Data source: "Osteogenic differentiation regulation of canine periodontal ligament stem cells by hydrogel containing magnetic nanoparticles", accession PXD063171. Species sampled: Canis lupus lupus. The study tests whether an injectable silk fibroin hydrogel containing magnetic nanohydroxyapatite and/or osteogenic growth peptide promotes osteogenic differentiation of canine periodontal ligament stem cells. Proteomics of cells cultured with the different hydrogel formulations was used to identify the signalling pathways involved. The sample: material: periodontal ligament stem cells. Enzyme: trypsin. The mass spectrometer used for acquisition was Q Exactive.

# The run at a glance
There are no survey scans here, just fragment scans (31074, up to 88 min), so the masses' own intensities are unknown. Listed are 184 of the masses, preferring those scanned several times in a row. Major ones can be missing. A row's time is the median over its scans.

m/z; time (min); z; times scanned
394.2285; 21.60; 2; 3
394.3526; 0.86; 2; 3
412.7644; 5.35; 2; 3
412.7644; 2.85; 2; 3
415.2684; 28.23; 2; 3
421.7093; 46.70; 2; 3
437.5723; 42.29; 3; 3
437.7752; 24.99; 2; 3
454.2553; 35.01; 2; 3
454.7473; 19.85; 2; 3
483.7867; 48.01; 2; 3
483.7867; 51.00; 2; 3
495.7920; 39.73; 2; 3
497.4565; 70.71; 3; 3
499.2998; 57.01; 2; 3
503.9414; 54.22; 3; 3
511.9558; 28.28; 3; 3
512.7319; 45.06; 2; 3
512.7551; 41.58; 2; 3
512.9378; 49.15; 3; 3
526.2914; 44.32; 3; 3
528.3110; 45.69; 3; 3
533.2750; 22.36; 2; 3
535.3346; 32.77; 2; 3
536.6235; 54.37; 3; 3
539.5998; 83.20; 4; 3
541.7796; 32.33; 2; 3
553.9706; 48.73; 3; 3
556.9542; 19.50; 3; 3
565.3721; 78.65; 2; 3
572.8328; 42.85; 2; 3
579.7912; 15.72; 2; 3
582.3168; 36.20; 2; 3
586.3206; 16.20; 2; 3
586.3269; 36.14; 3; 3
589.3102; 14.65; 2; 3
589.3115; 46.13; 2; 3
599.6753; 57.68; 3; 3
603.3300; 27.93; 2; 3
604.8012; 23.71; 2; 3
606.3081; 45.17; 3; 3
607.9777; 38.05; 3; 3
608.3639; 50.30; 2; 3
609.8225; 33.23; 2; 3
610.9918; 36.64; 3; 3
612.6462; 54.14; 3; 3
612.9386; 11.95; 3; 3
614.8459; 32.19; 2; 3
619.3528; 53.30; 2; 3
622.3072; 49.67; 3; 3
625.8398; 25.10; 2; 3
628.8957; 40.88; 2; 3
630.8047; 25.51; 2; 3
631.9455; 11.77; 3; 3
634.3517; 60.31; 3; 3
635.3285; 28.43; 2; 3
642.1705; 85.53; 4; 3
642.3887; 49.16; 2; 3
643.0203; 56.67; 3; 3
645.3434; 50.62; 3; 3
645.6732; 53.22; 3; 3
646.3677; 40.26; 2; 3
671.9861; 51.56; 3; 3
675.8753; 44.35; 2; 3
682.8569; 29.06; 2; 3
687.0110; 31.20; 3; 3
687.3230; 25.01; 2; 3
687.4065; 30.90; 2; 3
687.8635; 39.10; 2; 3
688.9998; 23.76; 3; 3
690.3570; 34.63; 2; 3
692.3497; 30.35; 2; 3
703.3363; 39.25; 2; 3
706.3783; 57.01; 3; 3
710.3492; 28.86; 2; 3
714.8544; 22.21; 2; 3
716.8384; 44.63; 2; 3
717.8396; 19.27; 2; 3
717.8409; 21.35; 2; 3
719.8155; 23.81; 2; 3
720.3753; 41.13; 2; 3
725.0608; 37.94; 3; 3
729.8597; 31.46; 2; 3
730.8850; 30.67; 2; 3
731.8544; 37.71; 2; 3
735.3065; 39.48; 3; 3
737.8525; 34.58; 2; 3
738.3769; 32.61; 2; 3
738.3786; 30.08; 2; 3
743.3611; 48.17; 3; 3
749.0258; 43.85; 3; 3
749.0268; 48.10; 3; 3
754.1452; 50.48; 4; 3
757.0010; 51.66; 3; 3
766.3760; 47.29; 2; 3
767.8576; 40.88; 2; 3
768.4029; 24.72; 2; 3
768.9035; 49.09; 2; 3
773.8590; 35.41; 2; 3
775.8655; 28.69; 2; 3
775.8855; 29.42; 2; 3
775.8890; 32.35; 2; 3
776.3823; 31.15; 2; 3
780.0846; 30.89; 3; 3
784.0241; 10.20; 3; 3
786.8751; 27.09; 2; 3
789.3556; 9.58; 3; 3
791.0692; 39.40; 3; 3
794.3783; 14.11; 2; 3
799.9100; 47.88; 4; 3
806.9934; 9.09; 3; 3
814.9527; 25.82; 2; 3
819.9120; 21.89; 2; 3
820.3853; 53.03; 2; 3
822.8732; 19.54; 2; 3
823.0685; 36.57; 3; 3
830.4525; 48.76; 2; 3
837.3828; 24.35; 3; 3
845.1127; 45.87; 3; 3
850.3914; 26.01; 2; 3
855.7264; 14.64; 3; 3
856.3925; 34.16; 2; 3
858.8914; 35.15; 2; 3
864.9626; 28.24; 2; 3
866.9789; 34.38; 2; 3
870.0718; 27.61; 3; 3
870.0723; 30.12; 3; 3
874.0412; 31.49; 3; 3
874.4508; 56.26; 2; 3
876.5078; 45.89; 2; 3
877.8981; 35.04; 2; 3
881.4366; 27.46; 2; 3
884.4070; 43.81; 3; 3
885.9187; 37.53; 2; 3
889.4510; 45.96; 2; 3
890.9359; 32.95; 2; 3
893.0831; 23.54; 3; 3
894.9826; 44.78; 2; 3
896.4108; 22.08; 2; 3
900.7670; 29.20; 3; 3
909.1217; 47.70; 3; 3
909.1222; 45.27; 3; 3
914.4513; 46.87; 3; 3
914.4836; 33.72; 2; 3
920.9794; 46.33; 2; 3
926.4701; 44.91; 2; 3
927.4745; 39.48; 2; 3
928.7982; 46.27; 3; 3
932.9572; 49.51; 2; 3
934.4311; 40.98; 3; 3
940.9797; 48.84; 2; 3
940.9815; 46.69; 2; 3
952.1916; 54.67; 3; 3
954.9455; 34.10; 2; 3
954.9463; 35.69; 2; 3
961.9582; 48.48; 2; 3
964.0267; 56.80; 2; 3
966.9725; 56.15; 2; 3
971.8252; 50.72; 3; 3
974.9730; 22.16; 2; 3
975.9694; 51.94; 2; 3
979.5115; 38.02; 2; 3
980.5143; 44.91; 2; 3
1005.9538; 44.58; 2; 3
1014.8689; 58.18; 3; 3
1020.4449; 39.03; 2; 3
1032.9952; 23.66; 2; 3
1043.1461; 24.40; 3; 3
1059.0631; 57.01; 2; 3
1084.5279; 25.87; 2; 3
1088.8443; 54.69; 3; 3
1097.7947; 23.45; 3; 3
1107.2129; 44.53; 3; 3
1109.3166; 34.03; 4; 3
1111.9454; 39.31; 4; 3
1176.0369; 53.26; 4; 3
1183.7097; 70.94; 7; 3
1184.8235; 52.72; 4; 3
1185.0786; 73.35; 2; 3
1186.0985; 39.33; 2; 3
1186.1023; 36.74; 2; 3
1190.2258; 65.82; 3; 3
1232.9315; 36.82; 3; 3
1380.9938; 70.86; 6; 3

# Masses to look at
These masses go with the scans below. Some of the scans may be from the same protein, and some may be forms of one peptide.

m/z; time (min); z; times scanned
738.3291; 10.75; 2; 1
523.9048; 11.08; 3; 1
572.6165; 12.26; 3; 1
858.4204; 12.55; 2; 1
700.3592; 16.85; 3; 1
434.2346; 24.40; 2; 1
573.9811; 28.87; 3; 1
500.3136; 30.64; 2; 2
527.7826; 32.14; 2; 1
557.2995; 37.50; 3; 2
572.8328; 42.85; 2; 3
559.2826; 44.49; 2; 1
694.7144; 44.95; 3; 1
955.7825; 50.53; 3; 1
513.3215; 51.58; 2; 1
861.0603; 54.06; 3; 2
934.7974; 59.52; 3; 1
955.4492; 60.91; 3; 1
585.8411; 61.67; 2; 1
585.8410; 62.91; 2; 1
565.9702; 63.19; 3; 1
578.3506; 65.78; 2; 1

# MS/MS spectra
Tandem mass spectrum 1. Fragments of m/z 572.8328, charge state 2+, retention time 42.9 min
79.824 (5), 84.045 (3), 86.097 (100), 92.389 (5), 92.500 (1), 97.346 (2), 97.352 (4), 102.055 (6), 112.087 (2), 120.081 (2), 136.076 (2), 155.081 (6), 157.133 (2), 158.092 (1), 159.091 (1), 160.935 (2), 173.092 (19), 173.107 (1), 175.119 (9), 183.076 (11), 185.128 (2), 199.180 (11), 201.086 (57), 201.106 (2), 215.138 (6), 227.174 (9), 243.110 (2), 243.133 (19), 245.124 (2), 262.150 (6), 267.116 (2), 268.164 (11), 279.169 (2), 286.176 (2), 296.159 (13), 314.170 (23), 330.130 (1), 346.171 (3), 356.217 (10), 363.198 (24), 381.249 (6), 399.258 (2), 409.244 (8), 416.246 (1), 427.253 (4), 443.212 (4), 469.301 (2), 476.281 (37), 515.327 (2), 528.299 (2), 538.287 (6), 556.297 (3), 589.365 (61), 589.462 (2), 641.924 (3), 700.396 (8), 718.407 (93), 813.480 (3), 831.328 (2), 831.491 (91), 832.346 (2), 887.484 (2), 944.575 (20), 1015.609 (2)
Call: EAILELITSR
Conf.: confident, 99%
Source protein: Annexin (ANXA6, A0A8C0S044)
Assignments: 84.045: imm E-18; 86.097: imm L/I; 102.055: a1; 112.087: imm R-17; 157.133: internal AI-28; 158.092: y1-17; 173.092: a2; 175.119: y1; 183.076: b2-18; 185.128: internal AI; 199.180: internal IL-28; 201.086: b2; 215.138: internal IT; 227.174: internal IL; 243.133: internal LE; 245.124: y2-17; 262.150: y2; 286.176: a3; 296.159: b3-18; 314.170: b3; 346.171: y3-17; 356.217: internal ILE; 363.198: y3; 399.258: a4; 409.244: b4-18; 416.246: y7^2; 427.253: b4; 469.301: internal ILEL; 476.281: y4; 528.299: a5; 538.287: b5-18; 556.297: b5; 589.365: y5; 700.396: y6-18; 718.407: y6; 813.480: y7-18; 831.491: y7; 944.575: y8; 1015.609: y9

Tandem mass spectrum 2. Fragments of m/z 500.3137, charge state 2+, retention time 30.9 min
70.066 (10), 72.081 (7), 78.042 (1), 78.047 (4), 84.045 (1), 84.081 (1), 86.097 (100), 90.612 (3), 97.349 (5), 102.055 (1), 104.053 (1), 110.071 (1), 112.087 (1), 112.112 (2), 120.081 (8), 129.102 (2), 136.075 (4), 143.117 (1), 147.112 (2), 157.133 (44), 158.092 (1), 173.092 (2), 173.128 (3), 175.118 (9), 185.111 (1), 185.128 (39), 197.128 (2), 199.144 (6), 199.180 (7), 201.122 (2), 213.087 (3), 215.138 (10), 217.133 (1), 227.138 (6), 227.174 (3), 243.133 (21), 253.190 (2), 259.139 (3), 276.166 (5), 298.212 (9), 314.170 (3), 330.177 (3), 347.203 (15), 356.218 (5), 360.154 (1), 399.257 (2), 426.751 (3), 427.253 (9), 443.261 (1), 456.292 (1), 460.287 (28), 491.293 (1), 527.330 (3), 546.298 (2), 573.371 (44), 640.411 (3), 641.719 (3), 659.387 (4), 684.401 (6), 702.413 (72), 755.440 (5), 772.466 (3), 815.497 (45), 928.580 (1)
Call: ALIEILATR
Conf.: confident, 99%
Source protein: Annexin (ANXA6, A0A8C0S044)
Assignments: 84.045: imm E-18; 86.097: imm L/I; 102.055: imm E; 112.087: imm R-17; 157.133: a2; 158.092: y1-17; 173.092: internal AT; 175.118: y1; 185.128: b2; 199.180: internal LI-28; 215.138: internal IE-28; 227.174: internal LI; 243.133: internal IE; 259.139: y2-17; 276.166: y2; 298.212: b3; 330.177: y3-17; 347.203: y3; 356.218: internal LIE; 399.257: a4; 427.253: b4; 443.261: y4-17; 460.287: y4; 573.371: y5; 684.401: y6-18; 702.413: y6; 815.497: y7; 928.580: y8

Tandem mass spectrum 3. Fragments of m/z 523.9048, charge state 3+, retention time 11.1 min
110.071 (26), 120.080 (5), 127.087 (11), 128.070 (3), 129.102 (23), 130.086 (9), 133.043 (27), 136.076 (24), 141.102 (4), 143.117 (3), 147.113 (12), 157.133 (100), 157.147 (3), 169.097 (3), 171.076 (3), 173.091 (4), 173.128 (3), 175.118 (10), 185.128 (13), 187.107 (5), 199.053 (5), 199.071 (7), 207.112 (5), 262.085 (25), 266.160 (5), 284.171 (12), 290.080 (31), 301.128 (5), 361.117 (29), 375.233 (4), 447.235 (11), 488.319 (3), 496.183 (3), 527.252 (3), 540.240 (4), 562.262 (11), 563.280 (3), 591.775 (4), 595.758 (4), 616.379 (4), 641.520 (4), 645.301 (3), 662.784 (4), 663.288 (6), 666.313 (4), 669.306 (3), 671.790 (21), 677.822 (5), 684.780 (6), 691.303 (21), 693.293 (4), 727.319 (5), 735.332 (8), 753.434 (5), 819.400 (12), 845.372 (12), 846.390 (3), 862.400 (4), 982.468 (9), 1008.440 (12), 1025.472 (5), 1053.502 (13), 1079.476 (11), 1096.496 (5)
Call: (carb)-AIC(cam)EAYKEDYHK
Conf.: likely, 65%
Close rivals: AIC(cam)EAYK(carb)EDYHK - unlikely, 15%
Source protein: Annexin (ANXA6, A0A8C0S044), if the peptide is right
Assignments, taking the likeliest candidate: 110.071: imm H; 129.102: y1-18; 130.086: y1-17; 133.043: imm C(cam); 136.076: imm Y; 147.113: y1; 266.160: y2-18; 284.171: y2; 361.117: internal C(cam)EA; 447.235: y3; 527.252: y8^2; 562.262: y4; 591.775: y9^2; 662.784: y10-18^2; 663.288: y10-18^2 iso1; 671.790: y10^2; 691.303: y5; 819.400: y6; 982.468: y7; 1008.440: b8; 1053.502: y8

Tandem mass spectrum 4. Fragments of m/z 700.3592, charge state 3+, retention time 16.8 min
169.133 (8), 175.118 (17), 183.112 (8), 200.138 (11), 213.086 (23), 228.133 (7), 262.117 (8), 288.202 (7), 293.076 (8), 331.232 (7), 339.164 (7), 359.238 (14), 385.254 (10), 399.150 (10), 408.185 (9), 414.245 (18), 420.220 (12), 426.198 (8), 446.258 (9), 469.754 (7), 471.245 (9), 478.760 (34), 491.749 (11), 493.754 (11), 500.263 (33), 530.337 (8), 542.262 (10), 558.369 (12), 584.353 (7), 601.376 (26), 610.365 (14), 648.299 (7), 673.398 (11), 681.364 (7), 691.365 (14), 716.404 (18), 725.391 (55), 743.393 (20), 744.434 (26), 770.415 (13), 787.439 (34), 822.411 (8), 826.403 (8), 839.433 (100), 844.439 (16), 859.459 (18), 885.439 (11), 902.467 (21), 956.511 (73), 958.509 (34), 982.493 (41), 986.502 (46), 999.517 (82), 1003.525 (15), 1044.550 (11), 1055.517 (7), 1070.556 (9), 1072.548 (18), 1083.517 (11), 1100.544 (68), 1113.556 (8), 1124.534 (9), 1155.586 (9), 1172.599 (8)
Call: GTVRPVDNFNPDADAK(carb)ALR
Conf.: probable, 90%
Source protein: Annexin (ANXA6, A0A8C0S044)
Assignments: 175.118: y1; 213.086: internal PD; 262.117: internal NF; 288.202: y2; 359.238: y3; 399.150: internal PDAD; 414.245: b4; 420.220: b8^2; 426.198: internal PVDN; 491.749: y9-17^2; 493.754: b9^2; 500.263: y9^2; 530.337: y4; 542.262: b10-17^2; 584.353: y5-17; 601.376: y5; 610.365: b6; 648.299: b12-17^2; 716.404: y6; 725.391: b7; 770.415: y7-17; 787.439: y7; 822.411: b8-17; 839.433: b8; 885.439: y8-17; 902.467: y8; 958.509: a9; 982.493: y9-17; 986.502: b9; 999.517: y9; 1072.548: a10; 1083.517: b10-17; 1100.544: b10; 1113.556: y10

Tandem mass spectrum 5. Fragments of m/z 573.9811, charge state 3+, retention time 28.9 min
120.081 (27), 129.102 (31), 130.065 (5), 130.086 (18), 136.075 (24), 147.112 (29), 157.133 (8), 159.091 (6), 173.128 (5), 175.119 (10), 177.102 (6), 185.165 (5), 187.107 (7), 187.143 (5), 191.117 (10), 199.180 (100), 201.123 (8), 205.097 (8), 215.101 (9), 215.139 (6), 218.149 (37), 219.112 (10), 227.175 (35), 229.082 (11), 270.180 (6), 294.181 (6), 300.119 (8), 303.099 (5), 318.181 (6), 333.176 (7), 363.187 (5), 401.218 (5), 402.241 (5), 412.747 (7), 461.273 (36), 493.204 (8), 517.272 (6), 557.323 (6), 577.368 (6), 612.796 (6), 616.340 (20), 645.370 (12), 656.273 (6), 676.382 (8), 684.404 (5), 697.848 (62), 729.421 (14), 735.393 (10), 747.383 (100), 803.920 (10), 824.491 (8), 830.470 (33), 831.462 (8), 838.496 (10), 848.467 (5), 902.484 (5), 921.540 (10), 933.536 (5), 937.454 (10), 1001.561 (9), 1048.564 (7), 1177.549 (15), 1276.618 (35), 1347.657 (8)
Call: LIVGLMRPLAYC(cam)DAK
Conf.: confident, 99%
Source protein: Annexin (ANXA6, A0A8C0S044)
Assignments: 129.102: y1-18; 130.086: y1-17; 136.075: imm Y; 147.112: y1; 199.180: a2; 201.123: y2-17; 218.149: y2; 227.175: b2; 270.180: internal IVG; 333.176: y3; 401.218: internal VGLM; 493.204: y4; 612.796: y10^2; 656.273: y5; 697.848: y12^2; 747.383: y13^2; 803.920: y14^2

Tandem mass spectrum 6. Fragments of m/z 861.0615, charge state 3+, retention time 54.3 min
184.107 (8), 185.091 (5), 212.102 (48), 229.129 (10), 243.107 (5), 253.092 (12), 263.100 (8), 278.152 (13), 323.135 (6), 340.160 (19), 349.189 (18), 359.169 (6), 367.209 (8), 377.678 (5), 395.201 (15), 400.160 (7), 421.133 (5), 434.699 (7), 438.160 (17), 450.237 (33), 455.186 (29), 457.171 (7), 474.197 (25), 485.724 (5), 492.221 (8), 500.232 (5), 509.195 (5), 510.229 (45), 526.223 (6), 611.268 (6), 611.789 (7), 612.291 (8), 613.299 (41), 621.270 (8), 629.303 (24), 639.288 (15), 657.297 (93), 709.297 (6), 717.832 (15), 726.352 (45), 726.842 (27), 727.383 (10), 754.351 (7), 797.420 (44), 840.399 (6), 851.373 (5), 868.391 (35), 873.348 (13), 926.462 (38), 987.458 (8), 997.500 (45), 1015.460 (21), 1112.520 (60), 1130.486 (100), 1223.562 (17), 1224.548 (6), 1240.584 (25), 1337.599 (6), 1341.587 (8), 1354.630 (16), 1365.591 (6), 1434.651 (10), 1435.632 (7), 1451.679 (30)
Call: GSIHDFPNFDPNQDAEALYTAMK
Conf.: confident, 99%
Source protein: Annexin (ANXA6, A0A8C0S044)
Assignments: 184.107: internal PN-28; 212.102: internal PN; 243.107: internal NQ; 253.092: internal HD; 263.100: internal DF; 278.152: y2; 340.160: internal PNQ; 349.189: y3; 359.169: internal FPN; 367.209: a4; 377.678: b7^2; 395.201: b4; 400.160: internal HDF; 434.699: b8^2; 450.237: y4; 455.186: internal DPNQ; 474.197: internal DFPN; 492.221: b5-18; 510.229: b5; 526.223: internal PNQDA; 611.789: y11-18^2; 612.291: y11-18^2 iso1; 613.299: y5; 629.303: a6; 639.288: b6-18; 657.297: b6; 717.832: y13-17^2; 726.352: a7; 754.351: b7; 797.420: y7; 840.399: a8; 851.373: b8-17; 868.391: b8; 926.462: y8; 987.458: a9; 997.500: y9; 1015.460: b9; 1112.520: y10; 1130.486: b10; 1223.562: y11-17; 1240.584: y11; 1337.599: y12-17; 1341.587: b12; 1354.630: y12; 1434.651: y13-17; 1451.679: y13

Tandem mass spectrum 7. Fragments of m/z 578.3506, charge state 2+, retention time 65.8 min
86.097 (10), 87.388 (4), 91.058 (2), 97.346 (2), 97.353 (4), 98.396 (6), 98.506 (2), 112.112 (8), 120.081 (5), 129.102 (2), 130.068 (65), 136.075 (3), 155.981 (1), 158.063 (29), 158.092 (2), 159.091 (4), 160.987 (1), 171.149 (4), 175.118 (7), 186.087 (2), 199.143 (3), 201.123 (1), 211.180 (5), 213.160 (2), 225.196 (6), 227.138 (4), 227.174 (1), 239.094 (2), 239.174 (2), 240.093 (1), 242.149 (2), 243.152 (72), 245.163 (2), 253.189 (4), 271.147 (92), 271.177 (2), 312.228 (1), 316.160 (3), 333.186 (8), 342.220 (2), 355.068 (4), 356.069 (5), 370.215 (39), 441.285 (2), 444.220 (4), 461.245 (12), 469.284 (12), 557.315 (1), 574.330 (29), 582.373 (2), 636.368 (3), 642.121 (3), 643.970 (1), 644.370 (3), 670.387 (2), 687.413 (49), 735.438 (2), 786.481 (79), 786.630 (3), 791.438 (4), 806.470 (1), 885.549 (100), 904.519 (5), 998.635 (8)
Call: (+26)-MLVVLLQGTR
Conf.: probable, 90%
Source protein: Annexin (ANXA6, A0A8C0S044)
Assignments: 86.097: imm L/I; 130.068: a1; 158.063: b1; 158.092: y1-17; 171.149: internal VV-28; 175.118: y1; 186.087: internal QG; 199.143: internal VV; 213.160: internal LV; 227.174: internal LL; 242.149: internal LQ; 243.152: a2; 271.147: b2; 312.228: internal LVV; 316.160: y3-17; 333.186: y3; 342.220: a3; 370.215: b3; 441.285: a4; 444.220: y4-17; 461.245: y4; 469.284: b4; 574.330: y5; 582.373: b5; 670.387: y6-17; 687.413: y6; 786.481: y7; 885.549: y8; 998.635: y9

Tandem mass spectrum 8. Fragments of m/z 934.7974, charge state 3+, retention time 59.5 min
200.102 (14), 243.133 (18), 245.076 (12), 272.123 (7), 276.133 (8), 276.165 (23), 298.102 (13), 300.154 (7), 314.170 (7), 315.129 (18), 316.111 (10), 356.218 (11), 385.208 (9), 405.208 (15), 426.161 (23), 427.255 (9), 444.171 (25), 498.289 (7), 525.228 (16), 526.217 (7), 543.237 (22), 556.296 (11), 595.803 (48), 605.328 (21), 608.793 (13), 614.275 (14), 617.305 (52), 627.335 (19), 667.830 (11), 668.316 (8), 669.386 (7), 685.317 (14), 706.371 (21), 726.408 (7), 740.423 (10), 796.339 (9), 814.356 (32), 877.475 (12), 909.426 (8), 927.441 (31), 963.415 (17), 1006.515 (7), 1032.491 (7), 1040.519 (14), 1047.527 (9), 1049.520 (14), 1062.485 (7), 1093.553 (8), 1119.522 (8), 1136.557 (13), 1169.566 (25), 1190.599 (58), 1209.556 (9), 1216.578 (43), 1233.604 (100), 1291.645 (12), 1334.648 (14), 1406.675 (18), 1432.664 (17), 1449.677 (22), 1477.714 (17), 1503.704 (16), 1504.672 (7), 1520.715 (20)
Call: EDAQVAAEILEIADTPSGDK(carb)TSLETR
Conf.: probable, 90%
Source protein: Annexin (ANXA6, A0A8C0S044)
Assignments: 200.102: internal AQ; 243.133: internal EI; 245.076: b2; 272.123: internal AAE; 276.165: y2; 298.102: b3-18; 300.154: internal IAD; 314.170: internal AEI; 315.129: internal DAQ; 316.111: b3; 356.218: internal EIL; 385.208: internal AAEI; 405.208: y3; 426.161: b4-18; 427.255: internal AEIL; 444.171: b4; 525.228: b5-18; 526.217: b5-17; 543.237: b5; 605.328: y5; 608.793: y11-17^2; 614.275: b6; 617.305: y11^2; 667.830: y12^2; 685.317: b7; 706.371: y6; 796.339: b8-18; 814.356: b8; 877.475: y7; 909.426: b9-18; 927.441: b9; 1032.491: y9-17; 1040.519: b10; 1049.520: y9; 1119.522: y10-17; 1136.557: y10; 1169.566: b11; 1216.578: y11-17; 1233.604: y11; 1334.648: y12; 1432.664: y13-17; 1449.677: y13; 1520.715: y14

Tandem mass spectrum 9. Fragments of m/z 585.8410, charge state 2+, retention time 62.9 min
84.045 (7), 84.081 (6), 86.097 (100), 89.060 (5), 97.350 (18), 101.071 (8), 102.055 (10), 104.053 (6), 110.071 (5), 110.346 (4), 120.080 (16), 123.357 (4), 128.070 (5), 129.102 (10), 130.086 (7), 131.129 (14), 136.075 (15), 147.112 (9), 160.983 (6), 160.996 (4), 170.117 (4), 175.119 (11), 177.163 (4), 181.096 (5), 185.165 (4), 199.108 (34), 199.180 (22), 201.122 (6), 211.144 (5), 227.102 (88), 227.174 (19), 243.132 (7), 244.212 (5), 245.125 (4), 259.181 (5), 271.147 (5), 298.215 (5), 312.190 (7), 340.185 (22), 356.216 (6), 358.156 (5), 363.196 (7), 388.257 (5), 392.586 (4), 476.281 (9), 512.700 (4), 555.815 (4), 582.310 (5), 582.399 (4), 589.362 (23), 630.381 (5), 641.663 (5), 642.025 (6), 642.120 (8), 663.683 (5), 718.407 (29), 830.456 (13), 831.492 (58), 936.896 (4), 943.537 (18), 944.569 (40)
Against scan 1, the neutral mass is about 26.02 Da heavier. The peaks in common include scan 1's y1, y3, y4, y5, y6, y7 and y8. Moved by the same mass: scan 1's b2 to 227.102, b3 to 340.185, b5 to 582.310.
Call: (+26)-EAILELITSR
Conf.: probable, 90%
Source protein: Annexin (ANXA6, A0A8C0S044)
Assignments: 84.045: imm E-18; 86.097: imm L/I; 102.055: imm E; 128.070: a1; 175.119: y1; 199.108: a2; 199.180: internal IL-28; 227.102: b2; 227.174: internal IL; 243.132: internal LE; 245.125: y2-17; 312.190: a3; 340.185: b3; 356.216: internal ILE; 363.196: y3; 476.281: y4; 582.310: b5; 589.362: y5; 718.407: y6; 831.492: y7; 944.569: y8

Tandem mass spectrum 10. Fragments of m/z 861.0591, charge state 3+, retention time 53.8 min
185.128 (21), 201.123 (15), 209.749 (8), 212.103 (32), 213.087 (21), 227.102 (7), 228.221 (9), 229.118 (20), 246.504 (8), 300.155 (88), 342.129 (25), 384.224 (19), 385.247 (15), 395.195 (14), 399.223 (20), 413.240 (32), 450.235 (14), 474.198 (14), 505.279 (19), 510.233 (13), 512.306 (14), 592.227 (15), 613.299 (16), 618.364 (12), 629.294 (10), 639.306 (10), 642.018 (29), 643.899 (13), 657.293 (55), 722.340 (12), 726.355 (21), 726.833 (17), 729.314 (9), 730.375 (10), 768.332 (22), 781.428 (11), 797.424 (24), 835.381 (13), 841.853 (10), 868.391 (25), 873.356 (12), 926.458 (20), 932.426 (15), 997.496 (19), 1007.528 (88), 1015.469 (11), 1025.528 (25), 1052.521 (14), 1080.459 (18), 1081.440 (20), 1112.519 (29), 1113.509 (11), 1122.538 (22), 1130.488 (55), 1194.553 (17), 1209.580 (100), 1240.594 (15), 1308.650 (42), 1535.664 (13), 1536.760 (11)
The same precursor as scan 6. The peaks in common include that scan's b10, y4, y5, y7, y8, y9, y10 and y11.
Call: GSIHDFPNFDPNQDAEALYTAMK
Conf.: confident, 99%
Source protein: Annexin (ANXA6, A0A8C0S044)
Assignments: 450.235: y4; 474.198: internal DFPN; 510.233: b5; 613.299: y5; 657.293: b6; 726.355: y13^2; 797.424: y7; 868.391: b8; 926.458: y8; 997.496: y9; 1015.469: b9; 1112.519: y10; 1130.488: b10; 1240.594: y11

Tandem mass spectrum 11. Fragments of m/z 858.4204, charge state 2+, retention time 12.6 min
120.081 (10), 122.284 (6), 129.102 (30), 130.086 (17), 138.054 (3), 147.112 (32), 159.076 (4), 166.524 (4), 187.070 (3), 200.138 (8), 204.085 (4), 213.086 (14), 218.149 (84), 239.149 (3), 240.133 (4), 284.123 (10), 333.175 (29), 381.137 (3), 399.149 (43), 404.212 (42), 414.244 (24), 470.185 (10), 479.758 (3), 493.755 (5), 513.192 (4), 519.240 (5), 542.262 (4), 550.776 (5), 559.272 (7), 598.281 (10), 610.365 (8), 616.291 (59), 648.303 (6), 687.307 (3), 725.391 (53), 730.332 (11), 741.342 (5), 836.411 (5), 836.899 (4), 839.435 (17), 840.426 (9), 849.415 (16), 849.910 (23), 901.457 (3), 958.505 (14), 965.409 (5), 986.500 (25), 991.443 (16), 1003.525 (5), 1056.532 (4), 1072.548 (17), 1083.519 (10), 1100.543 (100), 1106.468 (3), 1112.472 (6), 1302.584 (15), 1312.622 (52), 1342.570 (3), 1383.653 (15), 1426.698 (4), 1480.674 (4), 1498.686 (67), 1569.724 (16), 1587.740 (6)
Relative to scan 4, this peptide measures about 383.23 Da lighter. Shared peaks include that scan's b4, b6, b7, b8, b9, b9^2 and b10. Shifted by that mass: scan 4's y4 to 147.112 (y1 here), y5 to 218.149 (y2 here), y6 to 333.175 (y3 here), y7 to 404.212 (y4 here), y8 to 519.240 (y5 here).
Call: GTVRPVDNFNPDADAK
Conf.: confident, 99%
Source protein: Annexin (ANXA6, A0A8C0S044)
Assignments: 120.081: imm F; 129.102: y1-18; 130.086: y1-17; 147.112: y1; 159.076: b2; 187.070: internal DA; 200.138: y2-18; 213.086: internal PD; 218.149: y2; 240.133: b3-18; 284.123: internal PDA; 333.175: y3; 399.149: internal PDAD; 404.212: y4; 414.244: b4; 470.185: internal PDADA; 493.755: b9^2; 519.240: y5; 542.262: b10-17^2; 550.776: b10^2; 598.281: y6-18; 610.365: b6; 616.291: y6; 648.303: b12-17^2; 687.307: internal PVDNFN; 725.391: b7; 730.332: y7; 839.435: b8; 849.415: prec-18^2; 849.910: prec-17^2; 958.505: a9; 986.500: b9; 991.443: y9; 1072.548: a10; 1083.519: b10-17; 1100.543: b10; 1106.468: y10; 1302.584: y12; 1312.622: b12; 1383.653: b13; 1480.674: b14-18; 1498.686: b14; 1569.724: b15

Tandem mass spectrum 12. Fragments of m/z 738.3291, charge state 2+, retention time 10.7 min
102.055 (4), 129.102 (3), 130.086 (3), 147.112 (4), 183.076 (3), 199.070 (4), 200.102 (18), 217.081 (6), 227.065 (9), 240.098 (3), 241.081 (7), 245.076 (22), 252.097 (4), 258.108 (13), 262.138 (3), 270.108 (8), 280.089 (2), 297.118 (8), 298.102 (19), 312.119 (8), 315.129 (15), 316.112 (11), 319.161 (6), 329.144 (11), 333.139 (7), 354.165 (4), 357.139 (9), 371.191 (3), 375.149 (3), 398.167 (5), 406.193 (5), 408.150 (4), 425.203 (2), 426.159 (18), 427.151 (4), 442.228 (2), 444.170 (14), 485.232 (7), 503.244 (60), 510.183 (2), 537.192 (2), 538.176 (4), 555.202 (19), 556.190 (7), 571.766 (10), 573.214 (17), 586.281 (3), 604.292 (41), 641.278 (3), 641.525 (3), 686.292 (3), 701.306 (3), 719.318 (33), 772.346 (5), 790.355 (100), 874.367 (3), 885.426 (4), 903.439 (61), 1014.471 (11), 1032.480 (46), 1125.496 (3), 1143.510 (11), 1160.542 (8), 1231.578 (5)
Call: EDAQEIADTPSGDK
Conf.: confident, 99%
Source protein: a variant or close relative of Annexin (ANXA6, A0A8C0S044)
Assignments: 102.055: a1; 129.102: y1-18; 130.086: y1-17; 147.112: y1; 200.102: internal AQ; 217.081: a2; 227.065: b2-18; 240.098: internal QE-18; 245.076: b2; 258.108: internal QE; 262.138: y2; 298.102: b3-18; 315.129: internal DAQ; 316.112: b3; 319.161: y3; 329.144: internal AQE; 357.139: internal PSGD; 371.191: internal QEI; 406.193: y4; 426.159: b4-18; 442.228: internal AQEI; 444.170: b4; 485.232: y5-18; 503.244: y5; 555.202: b5-18; 556.190: b5-17; 571.766: y11-18^2; 573.214: b5; 586.281: y6-18; 604.292: y6; 686.292: b6; 701.306: y7-18; 719.318: y7; 772.346: y8-18; 790.355: y8; 885.426: y9-18; 903.439: y9; 1014.471: y10-18; 1032.480: y10; 1143.510: y11-17; 1160.542: y11; 1231.578: y12

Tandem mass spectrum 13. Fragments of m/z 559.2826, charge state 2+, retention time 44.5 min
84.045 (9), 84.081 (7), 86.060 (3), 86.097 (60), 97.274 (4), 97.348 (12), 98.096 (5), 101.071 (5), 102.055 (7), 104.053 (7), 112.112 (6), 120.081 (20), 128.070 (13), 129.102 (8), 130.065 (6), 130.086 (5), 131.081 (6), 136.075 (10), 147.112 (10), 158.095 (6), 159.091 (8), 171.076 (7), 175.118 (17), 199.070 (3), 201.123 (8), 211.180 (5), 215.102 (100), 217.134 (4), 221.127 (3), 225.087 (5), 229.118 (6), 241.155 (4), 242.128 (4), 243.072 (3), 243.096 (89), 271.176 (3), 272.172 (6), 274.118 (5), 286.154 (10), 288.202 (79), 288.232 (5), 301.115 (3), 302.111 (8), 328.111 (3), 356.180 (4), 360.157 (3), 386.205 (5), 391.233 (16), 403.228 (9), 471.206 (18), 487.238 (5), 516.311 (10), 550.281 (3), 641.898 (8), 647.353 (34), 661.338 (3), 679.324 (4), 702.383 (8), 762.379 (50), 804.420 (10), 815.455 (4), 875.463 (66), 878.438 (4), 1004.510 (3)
Call: (+26)-SELDMLDIR
Conf.: probable, 85%
Source protein: Annexin (ANXA6, A0A8C0S044)
Assignments: 84.045: imm E-18; 86.060: a1; 86.097: imm L/I; 102.055: imm E; 104.053: imm M; 175.118: y1; 201.123: internal LD-28; 215.102: a2; 225.087: b2-18; 229.118: internal LD; 243.096: b2; 271.176: y2-17; 288.202: y2; 356.180: b3; 360.157: internal LDM; 386.205: y3-17; 403.228: y3; 471.206: b4; 516.311: y4; 647.353: y5; 762.379: y6; 875.463: y7; 1004.510: y8

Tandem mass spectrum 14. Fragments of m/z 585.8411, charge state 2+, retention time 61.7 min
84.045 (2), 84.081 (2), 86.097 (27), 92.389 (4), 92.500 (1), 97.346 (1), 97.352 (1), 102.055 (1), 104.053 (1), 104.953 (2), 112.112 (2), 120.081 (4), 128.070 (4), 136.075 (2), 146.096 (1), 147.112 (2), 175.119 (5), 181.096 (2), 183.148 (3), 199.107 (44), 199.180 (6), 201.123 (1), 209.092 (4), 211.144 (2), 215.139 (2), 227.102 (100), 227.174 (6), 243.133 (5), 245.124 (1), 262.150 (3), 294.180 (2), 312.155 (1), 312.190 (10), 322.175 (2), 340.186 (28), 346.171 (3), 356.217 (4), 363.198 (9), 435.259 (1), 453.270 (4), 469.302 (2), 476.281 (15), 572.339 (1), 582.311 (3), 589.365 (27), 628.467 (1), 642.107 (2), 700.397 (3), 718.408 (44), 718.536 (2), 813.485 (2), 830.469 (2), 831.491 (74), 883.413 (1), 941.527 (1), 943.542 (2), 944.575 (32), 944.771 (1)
Same precursor as scan 9. Shared peaks include scan 9's b5, y1, y3, y4, y5, y6, y7 and y8.
Call: (+26)-EAILELITSR
Conf.: probable, 85%
Source protein: Annexin (ANXA6, A0A8C0S044)
Assignments: 84.045: imm E-18; 86.097: imm L/I; 102.055: imm E; 128.070: a1; 175.119: y1; 199.107: a2; 199.180: internal IL-28; 209.092: b2-18; 215.139: internal IT; 227.102: b2; 227.174: internal IL; 243.133: internal LE; 245.124: y2-17; 262.150: y2; 312.190: a3; 322.175: b3-18; 340.186: b3; 346.171: y3-17; 356.217: internal ILE; 363.198: y3; 435.259: b4-18; 453.270: b4; 469.302: internal ILEL; 476.281: y4; 572.339: y5-17; 582.311: b5; 589.365: y5; 700.397: y6-18; 718.408: y6; 813.485: y7-18; 831.491: y7; 944.575: y8

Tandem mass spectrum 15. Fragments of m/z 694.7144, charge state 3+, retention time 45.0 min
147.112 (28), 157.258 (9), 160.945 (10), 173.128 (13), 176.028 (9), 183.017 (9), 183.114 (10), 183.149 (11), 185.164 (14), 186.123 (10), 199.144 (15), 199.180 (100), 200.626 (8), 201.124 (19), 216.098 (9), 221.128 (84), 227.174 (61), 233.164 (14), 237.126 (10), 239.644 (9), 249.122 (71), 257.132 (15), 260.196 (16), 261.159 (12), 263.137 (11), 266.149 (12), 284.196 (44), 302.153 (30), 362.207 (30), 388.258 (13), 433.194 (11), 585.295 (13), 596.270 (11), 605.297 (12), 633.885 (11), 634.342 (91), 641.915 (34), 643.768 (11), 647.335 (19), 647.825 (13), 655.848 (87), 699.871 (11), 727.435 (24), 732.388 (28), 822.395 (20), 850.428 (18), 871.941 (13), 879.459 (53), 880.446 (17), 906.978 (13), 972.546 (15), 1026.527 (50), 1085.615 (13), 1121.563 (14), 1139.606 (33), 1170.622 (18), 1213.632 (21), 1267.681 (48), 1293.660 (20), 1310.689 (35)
Call: LILGLMMPPAHYDAK(carb)QLK
Conf.: unlikely, 35%
Source protein: Annexin (ANXA6, A0A8C0S044), if the peptide is right
Assignments: 147.112: y1; 199.180: a2; 227.174: b2; 260.196: y2; 266.149: internal PPA; 284.196: internal ILG; 302.153: internal GLM; 388.258: y3; 433.194: internal GLMM; 647.335: y11-17^2; 655.848: y11^2; 871.941: y15^2; 1213.632: y10; 1293.660: y11-17; 1310.689: y11

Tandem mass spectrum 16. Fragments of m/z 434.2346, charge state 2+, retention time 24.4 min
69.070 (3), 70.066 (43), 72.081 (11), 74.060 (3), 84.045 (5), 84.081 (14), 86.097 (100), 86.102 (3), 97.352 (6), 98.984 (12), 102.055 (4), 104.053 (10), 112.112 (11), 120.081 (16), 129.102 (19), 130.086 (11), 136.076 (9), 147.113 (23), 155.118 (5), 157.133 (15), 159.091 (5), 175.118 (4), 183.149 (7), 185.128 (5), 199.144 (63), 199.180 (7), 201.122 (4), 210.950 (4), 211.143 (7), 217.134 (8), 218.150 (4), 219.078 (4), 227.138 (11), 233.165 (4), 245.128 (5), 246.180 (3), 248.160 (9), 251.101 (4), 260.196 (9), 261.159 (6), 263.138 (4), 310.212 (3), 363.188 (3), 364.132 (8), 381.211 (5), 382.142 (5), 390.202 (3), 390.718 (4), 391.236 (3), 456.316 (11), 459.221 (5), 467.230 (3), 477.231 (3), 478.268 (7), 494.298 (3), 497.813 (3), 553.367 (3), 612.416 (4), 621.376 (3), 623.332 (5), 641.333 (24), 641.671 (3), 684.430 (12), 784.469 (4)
Call: (+26)-SLYSMIK
Conf.: probable, 85%
Source protein: Annexin (ANXA6, A0A8C0S044)
Assignments: 84.081: imm K-17; 86.097: imm L/I; 104.053: imm M; 129.102: y1-18; 130.086: y1-17; 136.076: imm Y; 147.113: y1; 199.144: a2; 219.078: internal SM; 227.138: b2; 251.101: internal YS; 260.196: y2; 364.132: internal YSM-18; 382.142: internal YSM; 390.202: b3; 391.236: y3; 459.221: b4-18; 477.231: b4; 478.268: y4; 641.333: y5

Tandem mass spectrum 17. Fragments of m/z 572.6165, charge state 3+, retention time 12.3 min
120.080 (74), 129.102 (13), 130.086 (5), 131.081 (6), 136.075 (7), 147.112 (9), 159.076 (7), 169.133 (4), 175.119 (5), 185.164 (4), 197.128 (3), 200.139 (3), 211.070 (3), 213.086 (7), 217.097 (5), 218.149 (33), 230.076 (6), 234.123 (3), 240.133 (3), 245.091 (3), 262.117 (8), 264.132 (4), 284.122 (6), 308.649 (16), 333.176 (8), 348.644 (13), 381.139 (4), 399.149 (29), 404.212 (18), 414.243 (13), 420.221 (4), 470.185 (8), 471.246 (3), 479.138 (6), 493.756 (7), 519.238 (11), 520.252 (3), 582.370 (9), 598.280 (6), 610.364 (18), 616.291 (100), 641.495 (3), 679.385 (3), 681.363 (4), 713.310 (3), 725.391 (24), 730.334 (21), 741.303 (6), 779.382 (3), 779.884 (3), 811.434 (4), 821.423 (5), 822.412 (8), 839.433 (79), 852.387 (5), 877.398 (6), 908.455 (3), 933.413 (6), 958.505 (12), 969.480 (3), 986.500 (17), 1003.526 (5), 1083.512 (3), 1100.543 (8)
Same neutral mass as scan 11, in a different charge state and at about the same time. Shared peaks include that scan's b10, y1, y2, y3, y4, y5, y6 and y7.
Call: GTVRPVDNFNPDADAK
Conf.: confident, 99%
Source protein: Annexin (ANXA6, A0A8C0S044)
Assignments: 120.080: imm F; 129.102: y1-18; 130.086: y1-17; 131.081: a2; 147.112: y1; 159.076: b2; 169.133: internal PV-28; 197.128: internal PV; 200.139: y2-18; 213.086: internal PD; 218.149: y2; 230.076: internal DN; 234.123: internal NF-28; 240.133: b3-18; 262.117: internal NF; 284.122: internal PDA; 308.649: y6^2; 333.176: y3; 399.149: internal PDAD; 404.212: y4; 414.243: b4; 420.221: b8^2; 470.185: internal PDADA; 493.756: b9^2; 519.238: y5; 582.370: a6; 598.280: y6-18; 610.364: b6; 616.291: y6; 713.310: y7-17; 725.391: b7; 730.334: y7; 779.382: y14^2; 779.884: y14^2 iso1; 811.434: a8; 821.423: b8-18; 822.412: b8-17; 839.433: b8; 877.398: y8; 958.505: a9; 969.480: b9-17; 986.500: b9; 1083.512: b10-17; 1100.543: b10

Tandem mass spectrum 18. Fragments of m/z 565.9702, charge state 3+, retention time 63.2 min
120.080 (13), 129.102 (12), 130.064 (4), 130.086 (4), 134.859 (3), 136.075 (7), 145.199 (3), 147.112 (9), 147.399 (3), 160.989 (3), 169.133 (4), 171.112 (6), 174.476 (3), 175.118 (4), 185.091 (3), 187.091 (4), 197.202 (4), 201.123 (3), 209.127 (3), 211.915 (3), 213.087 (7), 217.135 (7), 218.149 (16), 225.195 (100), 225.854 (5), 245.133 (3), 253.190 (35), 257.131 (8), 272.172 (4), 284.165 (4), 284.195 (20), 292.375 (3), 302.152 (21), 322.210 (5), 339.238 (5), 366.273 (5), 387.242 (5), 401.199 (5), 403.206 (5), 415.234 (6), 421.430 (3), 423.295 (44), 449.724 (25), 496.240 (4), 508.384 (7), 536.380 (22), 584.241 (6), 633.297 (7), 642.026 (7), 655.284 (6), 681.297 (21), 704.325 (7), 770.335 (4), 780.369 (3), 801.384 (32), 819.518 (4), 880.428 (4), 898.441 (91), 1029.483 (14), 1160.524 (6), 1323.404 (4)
Call: (+26)-LILGLMMPPAHYDAK
Conf.: probable, 90%
Source protein: Annexin (ANXA6, A0A8C0S044)
Assignments: 129.102: y1-18; 130.086: y1-17; 136.075: imm Y; 147.112: y1; 171.112: internal LG; 201.123: y2-17; 217.135: internal LM-28; 218.149: y2; 225.195: a2; 245.133: internal LM; 253.190: b2; 284.195: internal ILG; 302.152: internal GLM; 366.273: b3; 401.199: y7^2; 403.206: internal PPAH; 415.234: internal LGLM; 423.295: b4; 449.724: y8^2; 496.240: y4; 508.384: a5; 536.380: b5; 584.241: internal PAHYD; 633.297: y5; 655.284: internal PAHYDA; 681.297: internal PPAHYD; 704.325: y6; 801.384: y7; 880.428: y8-18; 898.441: y8; 1029.483: y9; 1160.524: y10

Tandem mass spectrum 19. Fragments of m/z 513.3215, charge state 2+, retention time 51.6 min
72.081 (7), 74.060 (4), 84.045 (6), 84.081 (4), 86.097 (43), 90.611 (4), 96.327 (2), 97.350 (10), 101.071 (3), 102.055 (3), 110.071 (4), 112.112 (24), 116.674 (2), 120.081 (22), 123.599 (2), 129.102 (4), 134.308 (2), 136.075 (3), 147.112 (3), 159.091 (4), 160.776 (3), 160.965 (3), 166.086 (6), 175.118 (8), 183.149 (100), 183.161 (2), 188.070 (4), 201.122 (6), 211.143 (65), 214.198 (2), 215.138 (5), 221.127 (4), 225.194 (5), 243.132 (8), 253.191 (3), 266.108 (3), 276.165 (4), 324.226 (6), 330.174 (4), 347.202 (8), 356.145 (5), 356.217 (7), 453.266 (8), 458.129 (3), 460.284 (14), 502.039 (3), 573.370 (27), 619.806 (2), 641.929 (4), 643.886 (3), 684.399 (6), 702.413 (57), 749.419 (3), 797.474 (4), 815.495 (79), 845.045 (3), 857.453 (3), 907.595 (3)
Against scan 2, this peptide measures about 26.02 Da heavier. The peaks in common include scan 2's y1, y2, y3, y4, y5, y6 and y7. Shifted by that mass: scan 2's b2 to 211.143, b3 to 324.226, b4 to 453.266.
Call: (+26)-ALIEILATR
Conf.: likely, 80%
Source protein: Annexin (ANXA6, A0A8C0S044), if the peptide is right
Assignments: 74.060: imm T; 84.045: imm E-18; 86.097: imm L/I; 102.055: imm E; 175.118: y1; 183.149: a2; 211.143: b2; 215.138: internal IE-28; 243.132: internal IE; 276.165: y2; 324.226: b3; 330.174: y3-17; 347.202: y3; 356.217: internal LIE; 453.266: b4; 460.284: y4; 573.370: y5; 684.399: y6-18; 702.413: y6; 815.495: y7

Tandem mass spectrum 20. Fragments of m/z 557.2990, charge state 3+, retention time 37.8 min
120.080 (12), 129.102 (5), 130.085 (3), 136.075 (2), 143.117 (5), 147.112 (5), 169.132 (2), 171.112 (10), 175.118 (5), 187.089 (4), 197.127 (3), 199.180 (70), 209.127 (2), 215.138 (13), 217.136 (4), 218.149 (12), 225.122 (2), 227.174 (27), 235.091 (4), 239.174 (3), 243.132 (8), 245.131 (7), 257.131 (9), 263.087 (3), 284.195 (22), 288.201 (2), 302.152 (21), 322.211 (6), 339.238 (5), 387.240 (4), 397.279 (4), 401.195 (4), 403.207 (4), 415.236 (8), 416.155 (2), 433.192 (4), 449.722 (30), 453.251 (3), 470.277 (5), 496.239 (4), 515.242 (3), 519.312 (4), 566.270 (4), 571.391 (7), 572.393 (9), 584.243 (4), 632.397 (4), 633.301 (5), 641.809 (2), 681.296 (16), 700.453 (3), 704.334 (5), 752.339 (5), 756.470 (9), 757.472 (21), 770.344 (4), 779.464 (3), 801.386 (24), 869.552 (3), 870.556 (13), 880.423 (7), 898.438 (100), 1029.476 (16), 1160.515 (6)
Relative to scan 18, this peptide measures about 26.01 Da lighter. The peaks in common include scan 18's y5, y6, y7, y7^2, y8, y8^2, y9 and y10. Moved by the same mass: scan 18's b2 to 227.174, b4 to 397.279.
Call: LILGLMMPPAHYDAK
Conf.: confident, 99%
Source protein: Annexin (ANXA6, A0A8C0S044)
Assignments: 129.102: y1-18; 130.085: y1-17; 136.075: imm Y; 143.117: internal LG-28; 147.112: y1; 171.112: internal LG; 199.180: a2; 217.136: internal LM-28; 218.149: y2; 227.174: b2; 235.091: internal MM-28; 245.131: internal LM; 263.087: internal MM; 284.195: internal ILG; 302.152: internal GLM; 397.279: b4; 401.195: y7^2; 403.207: internal PPAH; 415.236: internal LGLM; 416.155: internal HYD; 433.192: internal GLMM; 449.722: y8^2; 496.239: y4; 515.242: y9^2; 566.270: internal PPAHY; 584.243: internal PAHYD; 633.301: y5; 681.296: internal PPAHYD; 704.334: y6; 801.386: y7; 880.423: y8-18; 898.438: y8; 1029.476: y9; 1160.515: y10

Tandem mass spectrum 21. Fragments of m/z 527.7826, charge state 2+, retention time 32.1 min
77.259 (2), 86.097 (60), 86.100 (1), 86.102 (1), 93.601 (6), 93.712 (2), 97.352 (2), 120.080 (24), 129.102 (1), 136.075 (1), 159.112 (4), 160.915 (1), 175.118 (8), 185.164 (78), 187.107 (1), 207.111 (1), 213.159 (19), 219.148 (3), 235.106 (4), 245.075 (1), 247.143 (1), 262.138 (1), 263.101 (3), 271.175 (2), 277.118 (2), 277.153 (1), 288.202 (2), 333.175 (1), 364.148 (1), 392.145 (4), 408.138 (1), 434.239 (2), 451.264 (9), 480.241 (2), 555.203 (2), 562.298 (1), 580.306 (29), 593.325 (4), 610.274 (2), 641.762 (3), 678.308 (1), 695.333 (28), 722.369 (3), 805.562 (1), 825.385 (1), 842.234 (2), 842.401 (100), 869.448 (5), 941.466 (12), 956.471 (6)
Call: LVFDEYLR
Conf.: confident, 99%
Source protein: Annexin (ANXA6, A0A8C0S044)
Assignments: 86.097: imm L/I; 120.080: imm F; 136.075: imm Y; 175.118: y1; 185.164: a2; 213.159: b2; 219.148: internal VF-28; 235.106: internal FD-28; 245.075: internal DE; 247.143: internal VF; 263.101: internal FD; 271.175: y2-17; 277.153: internal YL; 288.202: y2; 392.145: internal FDE; 408.138: internal DEY; 434.239: y3-17; 451.264: y3; 555.203: internal FDEY; 562.298: y4-18; 580.306: y4; 678.308: y5-17; 695.333: y5; 842.401: y6; 941.466: y7
Probable co-eluting peptide: VSFELFADK [z=2] - 187.107: b2; 262.138: y2; 333.175: y3; 480.241: y4; 593.325: y5; 722.369: y6; 956.471: y8

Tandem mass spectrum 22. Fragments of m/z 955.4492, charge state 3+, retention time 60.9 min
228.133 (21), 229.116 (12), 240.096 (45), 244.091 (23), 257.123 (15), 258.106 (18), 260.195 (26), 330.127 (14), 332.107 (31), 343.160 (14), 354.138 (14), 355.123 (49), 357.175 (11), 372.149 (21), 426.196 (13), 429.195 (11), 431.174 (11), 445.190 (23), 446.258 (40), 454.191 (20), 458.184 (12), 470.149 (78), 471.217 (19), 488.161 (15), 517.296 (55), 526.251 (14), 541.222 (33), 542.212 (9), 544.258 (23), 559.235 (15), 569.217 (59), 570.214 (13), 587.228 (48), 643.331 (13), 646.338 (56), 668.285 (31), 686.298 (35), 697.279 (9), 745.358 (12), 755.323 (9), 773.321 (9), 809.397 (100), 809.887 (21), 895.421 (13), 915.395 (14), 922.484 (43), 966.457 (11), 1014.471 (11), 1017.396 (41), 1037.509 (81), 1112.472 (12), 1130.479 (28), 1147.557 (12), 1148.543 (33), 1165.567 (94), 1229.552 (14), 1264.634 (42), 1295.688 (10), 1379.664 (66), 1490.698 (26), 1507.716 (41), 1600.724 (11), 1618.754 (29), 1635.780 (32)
Call: EQDDVVSEDLVQQDVQDLYEAGELK
Conf.: confident, 99%
Source protein: Annexin (ANXA6, A0A8C0S044)
Assignments: 228.133: internal VQ; 229.116: internal DL; 240.096: b2-18; 244.091: internal QD; 257.123: internal QQ; 258.106: b2; 260.195: y2; 330.127: internal DDV; 332.107: internal SED; 343.160: internal QDV; 355.123: b3-18; 357.175: internal QDL; 372.149: internal QQD; 429.195: internal DDVV; 431.174: internal VSED; 445.190: internal SEDL; 446.258: y4; 458.184: internal QDDV; 470.149: b4-18; 471.217: internal VQQD; 488.161: b4; 517.296: y5; 559.235: a5; 569.217: b5-18; 587.228: b5; 646.338: y6; 668.285: b6-18; 686.298: b6; 745.358: y13-18^2; 755.323: b7-18; 773.321: b7; 809.397: y7; 809.887: y14-17^2; 922.484: y8; 1017.396: b9; 1037.509: y9; 1112.472: b10-18; 1130.479: b10; 1147.557: y10-18; 1148.543: y10-17; 1165.567: y10; 1229.552: b11; 1264.634: y11; 1379.664: y12; 1490.698: y13-17; 1507.716: y13; 1618.754: y14-17; 1635.780: y14

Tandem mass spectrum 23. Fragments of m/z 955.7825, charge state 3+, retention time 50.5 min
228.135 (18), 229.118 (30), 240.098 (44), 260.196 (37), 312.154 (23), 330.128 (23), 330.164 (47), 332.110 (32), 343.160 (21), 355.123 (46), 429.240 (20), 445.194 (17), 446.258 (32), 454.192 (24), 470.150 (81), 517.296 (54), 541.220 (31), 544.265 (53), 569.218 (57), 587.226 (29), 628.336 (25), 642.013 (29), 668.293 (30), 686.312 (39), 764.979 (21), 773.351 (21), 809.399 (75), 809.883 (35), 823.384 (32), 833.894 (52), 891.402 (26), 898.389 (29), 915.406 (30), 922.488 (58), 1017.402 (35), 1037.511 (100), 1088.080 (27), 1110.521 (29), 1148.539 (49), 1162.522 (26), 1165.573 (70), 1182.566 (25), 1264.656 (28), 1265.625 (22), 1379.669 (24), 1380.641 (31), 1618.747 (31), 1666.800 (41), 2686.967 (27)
Call: EQDDVVSEDLVQQDVQDLYEAGELK with an M+1 precursor
Conf.: confident, 98%
Source protein: Annexin (ANXA6, A0A8C0S044)
Assignments: 228.135: internal VQ; 229.118: internal DL; 240.098: b2-18; 260.196: y2; 330.128: internal DDV; 332.110: internal SED; 343.160: internal QDV; 355.123: b3-18; 429.240: y4-17; 445.194: internal SEDL; 446.258: y4; 470.150: b4-18; 517.296: y5; 569.218: b5-18; 587.226: b5; 628.336: y6-18; 668.293: b6-18; 809.399: y7; 809.883: y14-17^2; 922.488: y8; 1017.402: b9; 1037.511: y9; 1148.539: y10-17; 1165.573: y10; 1264.656: y11; 1379.669: y12; 1618.747: y14-17

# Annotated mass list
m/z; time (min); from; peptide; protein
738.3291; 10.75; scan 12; EDAQEIADTPSGDK; a variant or close relative of ANXA6
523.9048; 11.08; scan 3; (carb)-AIC(cam)EAYKEDYHK (uncertain); ANXA6, if the peptide is right
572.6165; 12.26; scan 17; GTVRPVDNFNPDADAK; ANXA6
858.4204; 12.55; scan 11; GTVRPVDNFNPDADAK; ANXA6
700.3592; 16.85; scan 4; GTVRPVDNFNPDADAK(carb)ALR; ANXA6
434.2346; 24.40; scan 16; (+26)-SLYSMIK; ANXA6
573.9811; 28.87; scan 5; LIVGLMRPLAYC(cam)DAK; ANXA6
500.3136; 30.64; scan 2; ALIEILATR; ANXA6
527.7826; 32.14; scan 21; LVFDEYLR; ANXA6
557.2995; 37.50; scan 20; LILGLMMPPAHYDAK; ANXA6
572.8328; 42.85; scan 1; EAILELITSR; ANXA6
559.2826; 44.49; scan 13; (+26)-SELDMLDIR; ANXA6
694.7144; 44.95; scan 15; LILGLMMPPAHYDAK(carb)QLK (only a guess); ANXA6, if the peptide is right
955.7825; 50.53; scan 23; EQDDVVSEDLVQQDVQDLYEAGELK with an M+1 precursor; ANXA6
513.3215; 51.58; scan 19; (+26)-ALIEILATR (uncertain); ANXA6, if the peptide is right
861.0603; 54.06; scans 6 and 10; GSIHDFPNFDPNQDAEALYTAMK; ANXA6
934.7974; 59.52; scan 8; EDAQVAAEILEIADTPSGDK(carb)TSLETR; ANXA6
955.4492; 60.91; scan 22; EQDDVVSEDLVQQDVQDLYEAGELK; ANXA6
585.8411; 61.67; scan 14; (+26)-EAILELITSR; ANXA6
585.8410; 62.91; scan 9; (+26)-EAILELITSR; ANXA6
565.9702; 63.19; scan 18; (+26)-LILGLMMPPAHYDAK; ANXA6
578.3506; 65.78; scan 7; (+26)-MLVVLLQGTR; ANXA6

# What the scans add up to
- Scans 1, 2, 4, 5, 6, 7, 8, 9, 10, 11, 12, 13, 14, 16, 17, 18, 20, 21, 22 and 23: 14 peptides of Annexin (ANXA6, A0A8C0S044) or of its close relatives. Scans 3, 15 and 19 may belong here too.